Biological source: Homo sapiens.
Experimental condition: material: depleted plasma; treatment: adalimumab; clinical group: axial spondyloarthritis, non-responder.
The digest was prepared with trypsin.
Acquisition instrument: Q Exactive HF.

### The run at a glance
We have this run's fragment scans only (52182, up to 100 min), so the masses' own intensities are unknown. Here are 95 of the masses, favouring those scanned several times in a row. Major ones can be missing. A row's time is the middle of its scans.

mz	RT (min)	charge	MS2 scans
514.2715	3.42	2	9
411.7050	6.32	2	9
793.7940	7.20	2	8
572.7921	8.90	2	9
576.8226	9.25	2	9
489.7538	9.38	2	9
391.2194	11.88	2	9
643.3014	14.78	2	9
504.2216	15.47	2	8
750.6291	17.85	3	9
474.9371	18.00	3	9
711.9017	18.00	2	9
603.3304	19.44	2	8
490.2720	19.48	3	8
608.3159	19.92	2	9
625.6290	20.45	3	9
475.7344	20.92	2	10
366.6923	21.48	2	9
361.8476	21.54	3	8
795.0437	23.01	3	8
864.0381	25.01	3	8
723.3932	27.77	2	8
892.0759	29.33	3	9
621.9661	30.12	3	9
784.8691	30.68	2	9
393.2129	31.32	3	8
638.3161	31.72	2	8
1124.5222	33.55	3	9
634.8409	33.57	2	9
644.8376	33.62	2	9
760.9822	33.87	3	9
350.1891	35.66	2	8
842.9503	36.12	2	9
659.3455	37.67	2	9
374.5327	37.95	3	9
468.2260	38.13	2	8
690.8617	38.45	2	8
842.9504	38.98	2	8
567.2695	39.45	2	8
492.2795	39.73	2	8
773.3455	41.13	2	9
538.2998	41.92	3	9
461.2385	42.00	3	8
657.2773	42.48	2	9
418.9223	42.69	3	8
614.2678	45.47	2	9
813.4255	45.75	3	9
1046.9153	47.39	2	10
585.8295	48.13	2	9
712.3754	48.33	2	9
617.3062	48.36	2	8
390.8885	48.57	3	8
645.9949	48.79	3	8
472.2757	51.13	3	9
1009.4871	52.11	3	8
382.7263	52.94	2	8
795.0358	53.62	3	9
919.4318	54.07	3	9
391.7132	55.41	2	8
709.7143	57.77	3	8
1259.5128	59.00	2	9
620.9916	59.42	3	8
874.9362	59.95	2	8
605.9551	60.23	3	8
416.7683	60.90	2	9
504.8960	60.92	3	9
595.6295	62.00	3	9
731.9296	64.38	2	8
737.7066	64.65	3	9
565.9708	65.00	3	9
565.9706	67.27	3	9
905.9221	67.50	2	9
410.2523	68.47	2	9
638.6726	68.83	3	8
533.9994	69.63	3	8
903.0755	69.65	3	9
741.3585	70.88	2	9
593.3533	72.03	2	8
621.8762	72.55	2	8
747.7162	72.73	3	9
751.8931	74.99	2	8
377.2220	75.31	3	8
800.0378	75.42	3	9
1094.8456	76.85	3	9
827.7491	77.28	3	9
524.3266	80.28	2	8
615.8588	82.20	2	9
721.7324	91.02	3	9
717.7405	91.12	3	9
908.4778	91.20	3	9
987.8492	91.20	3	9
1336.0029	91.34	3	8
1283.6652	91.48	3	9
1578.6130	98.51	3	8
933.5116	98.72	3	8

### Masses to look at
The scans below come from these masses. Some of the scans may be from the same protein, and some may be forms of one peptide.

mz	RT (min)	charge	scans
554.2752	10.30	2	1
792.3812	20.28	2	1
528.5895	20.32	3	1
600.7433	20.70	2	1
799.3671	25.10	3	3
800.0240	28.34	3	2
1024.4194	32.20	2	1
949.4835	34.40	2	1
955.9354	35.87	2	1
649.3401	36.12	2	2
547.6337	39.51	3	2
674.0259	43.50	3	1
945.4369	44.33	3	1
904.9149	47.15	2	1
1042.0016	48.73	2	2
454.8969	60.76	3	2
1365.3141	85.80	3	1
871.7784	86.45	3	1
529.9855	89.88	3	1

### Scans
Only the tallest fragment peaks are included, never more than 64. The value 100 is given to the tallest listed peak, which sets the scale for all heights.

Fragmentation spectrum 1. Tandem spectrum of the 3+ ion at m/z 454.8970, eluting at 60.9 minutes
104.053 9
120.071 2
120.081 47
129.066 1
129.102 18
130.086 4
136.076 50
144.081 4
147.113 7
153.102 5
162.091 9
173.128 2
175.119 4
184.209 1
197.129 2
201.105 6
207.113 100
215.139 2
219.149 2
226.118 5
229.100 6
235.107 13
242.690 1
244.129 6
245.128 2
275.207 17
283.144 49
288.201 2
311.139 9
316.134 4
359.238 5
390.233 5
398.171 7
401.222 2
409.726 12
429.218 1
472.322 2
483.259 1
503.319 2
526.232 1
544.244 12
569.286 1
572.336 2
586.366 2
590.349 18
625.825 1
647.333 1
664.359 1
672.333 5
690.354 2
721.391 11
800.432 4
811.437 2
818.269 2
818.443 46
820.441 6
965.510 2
Identified fragments:
ion	m/z
y1	147.113
y2	275.207
y3	390.233
y4	503.319
y5	590.349
y6	721.391
y7	818.443
y7^2	409.726
y8	965.510
y8^2	483.259
b2	235.107
b3	398.171
y1-H2O	129.102
y1-NH3	130.086
y5-H2O	572.336
y7-H2O	800.432
a2	207.113
internal-PM-CO	201.105
internal-PM	229.100
internal-DK	244.129
internal-FP	245.128
internal-FY-CO	283.144
internal-FY	311.139
internal-PMS	316.134
internal-PMSI	429.218
internal-PMSID	544.244
internal-PMSIDK	672.333
M immonium	104.053
F immonium	120.081
Y immonium	136.076
Ranking:
1) SFYFPMSIDKK [almost certain]

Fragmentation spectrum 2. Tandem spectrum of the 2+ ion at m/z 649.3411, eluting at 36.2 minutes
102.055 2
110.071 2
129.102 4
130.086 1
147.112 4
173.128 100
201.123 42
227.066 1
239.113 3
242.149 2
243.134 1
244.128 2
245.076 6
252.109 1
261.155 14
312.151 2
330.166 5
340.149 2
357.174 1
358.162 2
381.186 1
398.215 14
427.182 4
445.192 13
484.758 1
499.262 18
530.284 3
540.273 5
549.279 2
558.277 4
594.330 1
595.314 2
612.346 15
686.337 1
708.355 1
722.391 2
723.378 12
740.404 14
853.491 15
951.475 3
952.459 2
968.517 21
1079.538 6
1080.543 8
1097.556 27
Identified fragments:
ion	m/z
y1	147.112
y2	261.155
y3	398.215
y4	499.262
y5	612.346
y6	740.404
y7	853.491
y8	968.517
y8^2	484.758
y9	1097.556
y9^2	549.279
b2	201.123
b3	330.166
b4	445.192
b5	558.277
b6	686.337
y1-H2O	129.102
y1-NH3	130.086
y2-NH3	244.128
y3-NH3	381.186
y5-H2O	594.330
y5-NH3	595.314
y6-H2O	722.391
y6-NH3	723.378
y9-H2O	1079.538
b4-H2O	427.182
a2	173.128
a5	530.284
internal-ED-H2O	227.066
internal-TH	239.113
internal-LQ	242.149
internal-LE	243.134
internal-ED	245.076
internal-HN	252.109
internal-LED-H2O	340.149
internal-DLQ	357.174
internal-LED	358.162
E immonium	102.055
H immonium	110.071
y9-H2O iso1	1080.543
Ranking:
1) SLEDLQLTHNK [almost certain]

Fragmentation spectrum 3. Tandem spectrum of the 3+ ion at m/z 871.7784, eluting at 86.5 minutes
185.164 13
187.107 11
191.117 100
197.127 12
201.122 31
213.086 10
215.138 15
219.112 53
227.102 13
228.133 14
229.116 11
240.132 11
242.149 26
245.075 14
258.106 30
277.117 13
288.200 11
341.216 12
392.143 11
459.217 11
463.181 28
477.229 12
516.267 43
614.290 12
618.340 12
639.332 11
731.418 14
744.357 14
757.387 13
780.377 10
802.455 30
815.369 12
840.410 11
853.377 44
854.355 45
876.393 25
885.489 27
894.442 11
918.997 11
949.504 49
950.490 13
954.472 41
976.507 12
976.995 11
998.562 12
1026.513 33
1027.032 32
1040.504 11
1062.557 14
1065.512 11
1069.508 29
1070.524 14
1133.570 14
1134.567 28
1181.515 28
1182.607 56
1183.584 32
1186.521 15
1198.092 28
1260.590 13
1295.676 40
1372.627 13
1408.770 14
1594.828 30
Identified fragments:
ion	m/z
y4	477.229
y9	1069.508
y10	1182.607
y11	1295.676
y12	1408.770
y13	1594.828
y15^2	918.997
y16^2	976.507
y17^2	1027.032
y20^2	1198.092
b2	219.112
b19^2	1133.570
y4-H2O	459.217
a2	191.117
internal-NLL	341.216
Ranking:
1) AFENVTDLQ[+0.9840]WLILDHNLLENSK [highly likely]

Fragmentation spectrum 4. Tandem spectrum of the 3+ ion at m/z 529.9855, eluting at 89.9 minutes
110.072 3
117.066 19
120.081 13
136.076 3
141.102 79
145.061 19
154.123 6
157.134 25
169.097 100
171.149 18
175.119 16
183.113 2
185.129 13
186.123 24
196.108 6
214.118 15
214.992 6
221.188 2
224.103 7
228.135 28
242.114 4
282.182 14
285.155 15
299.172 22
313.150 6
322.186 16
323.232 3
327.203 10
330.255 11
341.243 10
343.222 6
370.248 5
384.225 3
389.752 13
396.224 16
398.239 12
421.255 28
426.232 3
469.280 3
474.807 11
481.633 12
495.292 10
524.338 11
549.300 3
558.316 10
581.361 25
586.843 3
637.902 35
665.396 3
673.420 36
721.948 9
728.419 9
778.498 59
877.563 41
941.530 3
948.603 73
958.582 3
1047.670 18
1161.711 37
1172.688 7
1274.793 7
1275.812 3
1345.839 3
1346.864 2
Identified fragments: -
Ranking: no peptide assigned

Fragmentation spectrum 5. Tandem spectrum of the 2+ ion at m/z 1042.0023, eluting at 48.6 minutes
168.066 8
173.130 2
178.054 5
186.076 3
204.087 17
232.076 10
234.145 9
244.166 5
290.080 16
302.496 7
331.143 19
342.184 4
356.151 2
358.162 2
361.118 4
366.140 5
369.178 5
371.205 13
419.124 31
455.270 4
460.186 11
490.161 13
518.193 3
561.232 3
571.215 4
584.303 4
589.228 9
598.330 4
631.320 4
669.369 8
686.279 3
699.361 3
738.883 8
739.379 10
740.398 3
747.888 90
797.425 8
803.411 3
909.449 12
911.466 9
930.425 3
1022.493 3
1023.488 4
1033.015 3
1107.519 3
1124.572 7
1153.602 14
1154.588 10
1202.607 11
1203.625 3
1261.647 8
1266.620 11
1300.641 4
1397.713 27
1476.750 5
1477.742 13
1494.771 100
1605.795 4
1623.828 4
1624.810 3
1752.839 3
Identified fragments:
ion	m/z
y2	234.145
y3	371.205
y5	598.330
y6	669.369
y7	740.398
y8	797.425
y9	911.466
y11	1153.602
y13	1397.713
y13^2	699.361
y14	1494.771
y14^2	747.888
y15	1623.828
y16	1752.839
b3	331.143
b4	460.186
b5	589.228
b6	686.279
y10-H2O	1022.493
y10-NH3	1023.488
y14-H2O	1476.750
y14-NH3	1477.742
y14-H2O^2	738.883
y14-NH3^2	739.379
y15-H2O	1605.795
y15-H2O^2	803.411
b5-H2O	571.215
a5	561.232
internal-AC[+57.0215]	232.076
internal-C[+57.0215]E	290.080
internal-AC[+57.0215]E	361.118
internal-C[+57.0215]EE	419.124
internal-AC[+57.0215]EE	490.161
internal-PPFIE	584.303
Ranking:
1) VAC[+57.0215]EEPPFIENGAANLHSK [almost certain]

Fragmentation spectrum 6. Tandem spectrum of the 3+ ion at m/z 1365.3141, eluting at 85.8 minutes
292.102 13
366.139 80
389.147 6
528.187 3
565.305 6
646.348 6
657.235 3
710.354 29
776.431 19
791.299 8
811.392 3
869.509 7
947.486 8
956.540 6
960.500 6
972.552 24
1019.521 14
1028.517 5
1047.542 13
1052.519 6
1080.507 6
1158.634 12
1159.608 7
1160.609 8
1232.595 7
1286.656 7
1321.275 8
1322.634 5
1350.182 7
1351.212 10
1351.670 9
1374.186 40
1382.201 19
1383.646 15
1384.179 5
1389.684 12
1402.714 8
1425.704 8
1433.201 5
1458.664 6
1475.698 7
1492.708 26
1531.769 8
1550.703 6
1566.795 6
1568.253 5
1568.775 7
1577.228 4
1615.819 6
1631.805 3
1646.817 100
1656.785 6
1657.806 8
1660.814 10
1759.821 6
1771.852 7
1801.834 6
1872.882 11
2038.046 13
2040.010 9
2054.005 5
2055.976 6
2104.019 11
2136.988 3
Identified fragments:
ion	m/z
y13	1566.795
y17	2038.046
y17^2	1019.521
y23^2	1374.186
y26^2	1568.253
y33^3	1321.275
b7-H2O	791.299
Ranking:
1) EAYC[+57.0215]LDGM[+15.9949]WTTPPLC[+57.0215]LEPC[+57.0215]TLSFTEMEKNNLLLK as its M+3 isotope [about even]
2) EAYC[+57.0215]LDGMW[+15.9949]TTPPLC[+57.0215]LEPC[+57.0215]TLSFTEMEKNNLLLK as its M+3 isotope [less likely]
The peaks do not settle the modification site.

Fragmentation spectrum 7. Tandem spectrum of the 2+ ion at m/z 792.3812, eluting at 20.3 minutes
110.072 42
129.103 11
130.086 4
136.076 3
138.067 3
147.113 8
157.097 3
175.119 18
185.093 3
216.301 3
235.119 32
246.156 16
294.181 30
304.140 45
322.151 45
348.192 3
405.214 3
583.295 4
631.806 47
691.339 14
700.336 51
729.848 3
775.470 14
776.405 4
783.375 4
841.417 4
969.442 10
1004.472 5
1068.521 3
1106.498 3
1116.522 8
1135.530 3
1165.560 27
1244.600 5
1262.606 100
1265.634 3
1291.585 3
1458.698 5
Identified fragments:
ion	m/z
y1	147.113
y2	294.181
y8	1068.521
y9	1165.560
y10	1262.606
y10^2	631.806
y11^2	700.336
b2	185.093
b3	322.151
y1-H2O	129.103
y1-NH3	130.086
y3-H2O	405.214
y10-H2O	1244.600
y11-H2O^2	691.339
b3-H2O	304.140
a2	157.097
precursor-H2O^2	783.375
internal-PH	235.119
H immonium	110.072
Ranking:
1) SPHPPEKC[+57.0215]VEEFK [almost certain]

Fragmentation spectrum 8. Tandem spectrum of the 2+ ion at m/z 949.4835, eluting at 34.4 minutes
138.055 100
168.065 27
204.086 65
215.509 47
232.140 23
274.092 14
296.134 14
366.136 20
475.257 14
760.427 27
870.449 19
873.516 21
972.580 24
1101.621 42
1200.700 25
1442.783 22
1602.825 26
Identified fragments:
ion	m/z
y2	232.140
y4	475.257
y7	760.427
y8	873.516
y9	972.580
y10	1101.621
y11	1200.700
y13	1442.783
y14	1602.825
y15^2	870.449
b3	296.134
Ranking:
1) GTHC[+57.0215]NQVEVIATLKDGR [almost certain]

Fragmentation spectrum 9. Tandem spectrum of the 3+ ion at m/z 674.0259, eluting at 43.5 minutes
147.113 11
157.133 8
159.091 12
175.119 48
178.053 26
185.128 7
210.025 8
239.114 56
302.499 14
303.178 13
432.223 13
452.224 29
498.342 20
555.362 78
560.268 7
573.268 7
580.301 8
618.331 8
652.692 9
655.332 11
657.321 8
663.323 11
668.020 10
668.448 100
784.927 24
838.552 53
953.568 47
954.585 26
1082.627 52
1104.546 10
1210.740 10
Identified fragments:
ion	m/z
y1	175.119
y4	498.342
y5	555.362
y6	668.448
y8	838.552
y9	953.568
y10	1082.627
y14^2	784.927
b2	239.114
b4	452.224
b6	663.323
precursor-CH4SO^3	652.692
precursor-H2O^3	668.020
Ranking:
1) HTVNPNM[+15.9949]KEDGILGPIIR [almost certain]

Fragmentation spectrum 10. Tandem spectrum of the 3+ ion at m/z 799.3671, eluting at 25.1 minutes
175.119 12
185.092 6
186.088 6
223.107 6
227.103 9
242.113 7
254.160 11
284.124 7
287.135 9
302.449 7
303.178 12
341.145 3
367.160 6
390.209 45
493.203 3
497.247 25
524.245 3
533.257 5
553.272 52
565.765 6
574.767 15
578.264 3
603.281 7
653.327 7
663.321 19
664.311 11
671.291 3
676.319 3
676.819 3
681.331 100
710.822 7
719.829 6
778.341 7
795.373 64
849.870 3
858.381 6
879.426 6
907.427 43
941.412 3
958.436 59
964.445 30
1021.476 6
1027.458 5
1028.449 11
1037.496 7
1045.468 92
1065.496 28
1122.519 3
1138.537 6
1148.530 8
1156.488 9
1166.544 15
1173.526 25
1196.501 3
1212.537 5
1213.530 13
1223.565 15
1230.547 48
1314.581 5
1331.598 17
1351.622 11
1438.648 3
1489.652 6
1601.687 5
Identified fragments:
ion	m/z
y1	175.119
y2	303.178
y3	390.209
y4	553.272
y6	795.373
y7	958.436
y8	1045.468
y9	1173.526
y10	1230.547
y11	1331.598
y13	1489.652
b2	254.160
b5	497.247
b7	681.331
b9	907.427
b10	964.445
b11	1065.496
b11^2	533.257
b12	1166.544
b13	1223.565
b14	1351.622
b14^2	676.319
b15	1438.648
b15^2	719.829
b17^2	858.381
y6-NH3	778.341
y7-NH3	941.412
y8-H2O	1027.458
y8-NH3	1028.449
y9-NH3	1156.488
y9-H2O^2	578.264
y10-H2O	1212.537
y10-NH3	1213.530
y11-NH3	1314.581
b7-H2O	663.321
b7-NH3	664.311
b11-H2O^2	524.245
b12-H2O	1148.530
b12-H2O^2	574.767
b13-H2O^2	603.281
b15-H2O^2	710.822
b17-NH3^2	849.870
a9	879.426
a11	1037.496
internal-PS	185.092
internal-GQ	186.088
internal-EP	227.103
internal-GEP	284.124
internal-TGQ	287.135
internal-PGGE	341.145
internal-QSYN	493.203
b14^2 iso1	676.819
Ranking:
1) RPGGEPSPEGTTGQSYNQYSQR [almost certain]

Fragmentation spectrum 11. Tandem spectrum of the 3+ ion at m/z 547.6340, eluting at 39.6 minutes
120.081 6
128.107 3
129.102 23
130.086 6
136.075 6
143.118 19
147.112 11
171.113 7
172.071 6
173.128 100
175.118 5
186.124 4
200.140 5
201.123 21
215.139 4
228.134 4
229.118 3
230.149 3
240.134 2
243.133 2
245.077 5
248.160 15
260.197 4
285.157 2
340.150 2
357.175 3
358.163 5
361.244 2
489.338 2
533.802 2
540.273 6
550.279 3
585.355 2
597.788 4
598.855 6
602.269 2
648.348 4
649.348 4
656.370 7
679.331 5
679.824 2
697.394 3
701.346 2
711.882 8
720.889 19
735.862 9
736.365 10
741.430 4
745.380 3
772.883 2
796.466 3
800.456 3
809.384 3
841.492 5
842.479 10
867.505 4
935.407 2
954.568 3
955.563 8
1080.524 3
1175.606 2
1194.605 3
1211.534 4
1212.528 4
Relative to scan 2, the neutral mass is about 343.21 Da heavier. The peaks in common include that scan's b2 and y1. Moved by the same mass, divided by the ion's charge: scan 2's y3 to 741.430 (y6 here), y4 to 842.479 (y7 here), y5 to 955.563 (y8 here), y8^2 to 656.370 (y11^2 here), y9^2 to 720.889 (y12^2 here).
Identified fragments:
ion	m/z
y1	147.112
y2	248.160
y3	361.244
y4	489.338
y6	741.430
y7	842.479
y8	955.563
y10^2	598.855
y11^2	656.370
y12^2	720.889
b2	201.123
y1-H2O	129.102
y1-NH3	130.086
y2-H2O	230.149
y9-NH3^2	533.802
y12-H2O^2	711.882
b5-H2O	540.273
a2	173.128
internal-LT	215.139
internal-DL	229.118
internal-LE	243.133
internal-ED	245.077
internal-LED-H2O	340.150
internal-DLQ	357.175
internal-LED	358.163
Ranking:
1) SLEDLQLTHN[+0.9840]KITK [highly likely]

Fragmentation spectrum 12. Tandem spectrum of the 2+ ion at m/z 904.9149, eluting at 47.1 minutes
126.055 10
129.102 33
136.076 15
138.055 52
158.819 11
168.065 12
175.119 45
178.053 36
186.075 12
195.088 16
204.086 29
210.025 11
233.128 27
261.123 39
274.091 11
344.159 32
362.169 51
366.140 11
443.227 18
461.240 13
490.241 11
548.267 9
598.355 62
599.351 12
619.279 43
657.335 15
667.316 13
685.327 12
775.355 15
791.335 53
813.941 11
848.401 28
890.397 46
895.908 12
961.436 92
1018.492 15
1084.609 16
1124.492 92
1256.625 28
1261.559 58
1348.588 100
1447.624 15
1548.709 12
Identified fragments:
ion	m/z
y1	175.119
y3	490.241
y4	619.279
y6	791.335
y7	890.397
y8	961.436
y9	1124.492
y10	1261.559
y11	1348.588
y13	1548.709
b2	261.123
b3	362.169
b4	461.240
b5	548.267
b6	685.327
b7	848.401
b9	1018.492
b3-H2O	344.159
b4-H2O	443.227
b6-H2O	667.316
a2	233.128
a6	657.335
precursor-H2O^2	895.908
Y immonium	136.076
Ranking:
1) PYTVSHYAVGDEWER [almost certain]

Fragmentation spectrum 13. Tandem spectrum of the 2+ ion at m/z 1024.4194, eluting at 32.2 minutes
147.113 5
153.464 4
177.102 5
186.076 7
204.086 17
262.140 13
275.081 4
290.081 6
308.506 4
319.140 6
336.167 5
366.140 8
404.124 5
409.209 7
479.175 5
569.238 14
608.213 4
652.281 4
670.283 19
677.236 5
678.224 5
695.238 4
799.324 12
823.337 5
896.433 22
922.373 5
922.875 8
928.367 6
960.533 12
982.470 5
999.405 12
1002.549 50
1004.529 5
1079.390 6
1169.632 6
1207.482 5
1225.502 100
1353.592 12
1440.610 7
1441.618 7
Identified fragments:
ion	m/z
y1	147.113
y2	262.140
y3	409.209
y4	569.238
y5	670.283
y6	799.324
y7	928.367
y8	999.405
y10	1225.502
y11	1353.592
y12	1440.610
y15^2	922.373
b3	319.140
b4	479.175
b5	608.213
b6	695.238
b7	823.337
y5-H2O	652.281
y10-H2O	1207.482
b6-H2O	677.236
b6-NH3	678.224
a2	177.102
internal-NC[+57.0215]	275.081
internal-C[+57.0215]E	290.081
internal-NC[+57.0215]E	404.124
y15^2 iso1	922.875
y12 iso1	1441.618
Ranking:
1) GFNC[+57.0215]ESKPEAEETC[+57.0215]FDK [almost certain]

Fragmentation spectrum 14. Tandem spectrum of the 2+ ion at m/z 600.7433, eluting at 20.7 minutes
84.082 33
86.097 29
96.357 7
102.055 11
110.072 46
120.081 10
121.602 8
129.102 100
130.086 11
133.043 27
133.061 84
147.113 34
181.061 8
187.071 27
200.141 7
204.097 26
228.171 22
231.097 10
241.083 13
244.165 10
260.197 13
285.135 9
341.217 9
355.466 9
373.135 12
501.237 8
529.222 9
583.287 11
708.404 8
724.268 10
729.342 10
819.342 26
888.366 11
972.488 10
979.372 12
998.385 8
Identified fragments: -
Ranking: not identified

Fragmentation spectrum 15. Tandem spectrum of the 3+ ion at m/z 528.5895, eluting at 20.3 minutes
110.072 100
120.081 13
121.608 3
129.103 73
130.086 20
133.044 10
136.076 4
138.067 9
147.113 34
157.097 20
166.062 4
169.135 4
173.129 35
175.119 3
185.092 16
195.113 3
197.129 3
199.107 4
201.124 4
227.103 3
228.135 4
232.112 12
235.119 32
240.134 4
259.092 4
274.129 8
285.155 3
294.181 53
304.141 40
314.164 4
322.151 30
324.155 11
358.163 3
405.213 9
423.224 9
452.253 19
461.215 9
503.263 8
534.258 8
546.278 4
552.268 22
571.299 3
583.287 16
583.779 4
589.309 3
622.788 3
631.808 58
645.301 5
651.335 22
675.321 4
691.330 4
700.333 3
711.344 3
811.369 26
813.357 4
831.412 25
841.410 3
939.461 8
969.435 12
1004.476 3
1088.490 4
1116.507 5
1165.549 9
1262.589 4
Same neutral mass as scan 7, at another charge and at about the same time. Shared peaks include scan 7's b2, b3, y1, y2, y9, y10^2 and y11^2.
Identified fragments:
ion	m/z
y1	147.113
y2	294.181
y3	423.224
y4	552.268
y5	651.335
y6	811.369
y7	939.461
y9	1165.549
y9^2	583.287
y10^2	631.808
y11^2	700.333
b2	185.092
b3	322.151
b6	645.301
y1-H2O	129.103
y1-NH3	130.086
y3-H2O	405.213
y4-H2O	534.258
y11-H2O^2	691.330
b3-H2O	304.141
a2	157.097
internal-PP	195.113
internal-PE-CO	199.107
internal-PE	227.103
internal-PH	235.119
internal-EE	259.092
internal-PPE	324.155
internal-VEE	358.163
internal-PPEK	452.253
internal-HPPE	461.215
H immonium	110.072
F immonium	120.081
C(cam) immonium	133.044
Ranking:
1) SPHPPEKC[+57.0215]VEEFK [almost certain]

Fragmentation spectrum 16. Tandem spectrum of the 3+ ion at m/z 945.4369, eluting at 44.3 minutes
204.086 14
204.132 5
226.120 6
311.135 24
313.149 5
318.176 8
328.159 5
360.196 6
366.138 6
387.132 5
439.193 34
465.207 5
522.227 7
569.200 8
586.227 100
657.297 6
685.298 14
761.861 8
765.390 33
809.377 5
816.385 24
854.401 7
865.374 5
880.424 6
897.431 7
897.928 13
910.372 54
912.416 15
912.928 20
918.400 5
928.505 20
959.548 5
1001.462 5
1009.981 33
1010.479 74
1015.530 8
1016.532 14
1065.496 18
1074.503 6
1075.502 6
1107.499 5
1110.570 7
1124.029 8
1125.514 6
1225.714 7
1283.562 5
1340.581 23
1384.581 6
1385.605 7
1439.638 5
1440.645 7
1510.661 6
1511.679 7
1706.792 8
Identified fragments:
ion	m/z
y2	204.132
y3	318.176
y8	910.372
y10	1125.514
y12	1340.581
y13	1439.638
y14	1510.661
y16	1706.792
y17^2	897.431
y19^2	1010.479
y20^2	1074.503
y21^2	1124.029
b3	328.159
y10-H2O	1107.499
y19-H2O^2	1001.462
y20-H2O^2	1065.496
b3-NH3	311.135
b4-NH3	439.193
y17^2 iso1	897.928
y13 iso1	1440.645
Ranking:
1) QAQQMVQPQ[+0.9840]SPVAVSQSKPGC[+57.0215]YDNGK as its M+1 isotope [less likely]
2) QAQQ[+0.9840]MVQPQ[+0.9840]SPVAVSQSKPGC[+57.0215]YDNGK [less likely]
3) QAQQ[+0.9840]MVQ[+0.9840]PQSPVAVSQSKPGC[+57.0215]YDNGK [less likely]
4) Q[+0.9840]AQQMVQPQ[+0.9840]SPVAVSQSKPGC[+57.0215]YDNGK [less likely]

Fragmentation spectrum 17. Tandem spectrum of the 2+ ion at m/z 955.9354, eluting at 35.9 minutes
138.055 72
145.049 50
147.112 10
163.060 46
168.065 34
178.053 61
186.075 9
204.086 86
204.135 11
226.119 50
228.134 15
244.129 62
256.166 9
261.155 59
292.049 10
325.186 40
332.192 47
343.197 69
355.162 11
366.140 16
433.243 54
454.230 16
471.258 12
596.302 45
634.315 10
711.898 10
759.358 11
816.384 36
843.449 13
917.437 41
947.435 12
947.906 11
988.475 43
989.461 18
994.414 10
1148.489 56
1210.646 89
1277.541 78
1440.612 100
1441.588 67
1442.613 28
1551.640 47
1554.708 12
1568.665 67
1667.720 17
Identified fragments:
ion	m/z
y1	147.112
y2	204.135
y3	261.155
y4	332.192
y5	433.243
y6	596.302
y7	759.358
y8	816.384
y9	917.437
y10	988.475
y11	1148.489
y12	1277.541
y13	1440.612
y14	1568.665
y15	1667.720
b2	244.129
b3	343.197
b4	471.258
b5	634.315
b8	994.414
y14-NH3	1551.640
b2-H2O	226.119
b3-H2O	325.186
b4-NH3	454.230
precursor-NH3^2	947.435
internal-VQ	228.134
Ranking:
1) DKVQYEC[+57.0215]ATGYYTAGGK [almost certain]

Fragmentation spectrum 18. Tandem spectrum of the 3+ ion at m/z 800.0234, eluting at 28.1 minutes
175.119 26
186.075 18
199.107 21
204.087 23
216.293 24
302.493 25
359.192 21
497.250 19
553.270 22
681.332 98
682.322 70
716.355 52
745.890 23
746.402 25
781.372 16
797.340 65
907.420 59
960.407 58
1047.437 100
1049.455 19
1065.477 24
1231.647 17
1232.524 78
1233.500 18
Against scan 10, the neutral mass is about 1.97 Da heavier. The peaks in common include that scan's b5, b7, b9, b11, y1 and y4. Shifted by that mass: that scan's y6 to 797.340, y7 to 960.407, y8 to 1047.437, y10 to 1232.524.
Identified fragments:
ion	m/z
y1	175.119
y4	553.270
y5	682.322
y6	797.340
y7	960.407
y8	1047.437
y10	1232.524
b5	497.250
b7	681.332
b9	907.420
b11	1065.477
Ranking:
1) RPGGEPSPEGTTGQSYN[+0.9840]Q[+0.9840]YSQR [highly likely]
2) RPGGEPSPEGTTGQSYN[+0.9840]QYSQ[+0.9840]R [less likely]
The peaks do not settle the modification site.

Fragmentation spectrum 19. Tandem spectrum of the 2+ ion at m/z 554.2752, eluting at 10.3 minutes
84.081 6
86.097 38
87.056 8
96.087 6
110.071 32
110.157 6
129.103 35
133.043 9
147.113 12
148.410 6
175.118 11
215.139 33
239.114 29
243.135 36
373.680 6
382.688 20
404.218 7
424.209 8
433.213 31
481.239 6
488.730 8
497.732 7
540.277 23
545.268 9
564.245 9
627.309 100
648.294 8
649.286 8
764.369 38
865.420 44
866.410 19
Identified fragments:
ion	m/z
y1	175.118
y4	540.277
y5	627.309
y6	764.369
y6^2	382.688
y7	865.420
y7^2	433.213
y8^2	497.732
b2	243.135
b4	481.239
y6-H2O^2	373.680
y7-H2O^2	424.209
y8-H2O^2	488.730
a2	215.139
precursor-H2O^2	545.268
internal-TH	239.114
L/I immonium	86.097
H immonium	110.071
Ranking:
1) IQ[+0.9840]THSTTYR [almost certain]

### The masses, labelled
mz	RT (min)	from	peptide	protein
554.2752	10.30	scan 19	IQ[+0.9840]THSTTYR	F13B
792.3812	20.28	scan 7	SPHPPEKC[+57.0215]VEEFK	APOM
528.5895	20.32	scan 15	SPHPPEKC[+57.0215]VEEFK	APOM
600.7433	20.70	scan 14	unassigned	-
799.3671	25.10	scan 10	RPGGEPSPEGTTGQSYNQYSQR	FN1
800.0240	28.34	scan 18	RPGGEPSPEGTTGQSYN[+0.9840]Q[+0.9840]YSQR (site uncertain)	FN1
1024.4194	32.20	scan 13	GFNC[+57.0215]ESKPEAEETC[+57.0215]FDK	FN1
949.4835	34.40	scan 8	GTHC[+57.0215]NQVEVIATLKDGR	PPBP
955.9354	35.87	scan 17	DKVQYEC[+57.0215]ATGYYTAGGK	F13B
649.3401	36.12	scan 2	SLEDLQLTHNK	LUM
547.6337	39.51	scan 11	SLEDLQLTHN[+0.9840]KITK	LUM
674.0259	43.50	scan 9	HTVNPNM[+15.9949]KEDGILGPIIR	F5
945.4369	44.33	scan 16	QAQQMVQPQ[+0.9840]SPVAVSQSKPGC[+57.0215]YDNGK as its M+1 isotope (only a guess)	FN1, if the peptide is right
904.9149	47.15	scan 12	PYTVSHYAVGDEWER	FN1
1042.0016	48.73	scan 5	VAC[+57.0215]EEPPFIENGAANLHSK	F13B
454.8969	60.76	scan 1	SFYFPMSIDKK	F13B
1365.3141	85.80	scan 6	EAYC[+57.0215]LDGM[+15.9949]WTTPPLC[+57.0215]LEPC[+57.0215]TLSFTEMEKNNLLLK as its M+3 isotope (uncertain)	F13B, if the peptide is right
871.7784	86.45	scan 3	AFENVTDLQ[+0.9840]WLILDHNLLENSK	LUM
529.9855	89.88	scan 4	unassigned	-

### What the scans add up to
- Scans 1, 5, 17 and 19: 4 peptides of Coagulation factor XIII B chain (F13B, P05160). These scans cover residues 44-54, 174-190, 285-293 and 334-352 of its 661 residues. Scan 6 may belong here too.
- Scans 2, 3 and 11: 3 peptides of Lumican (LUM, P51884). These scans cover residues 85-106 and 138-151 of its 338 residues.
- Scans 10, 12, 13 and 18: 3 peptides of Fibronectin (FN1, P02751). These scans cover residues 84-100, 2300-2314 and 2426-2447 of its 2477 residues. Scan 16 may belong here too.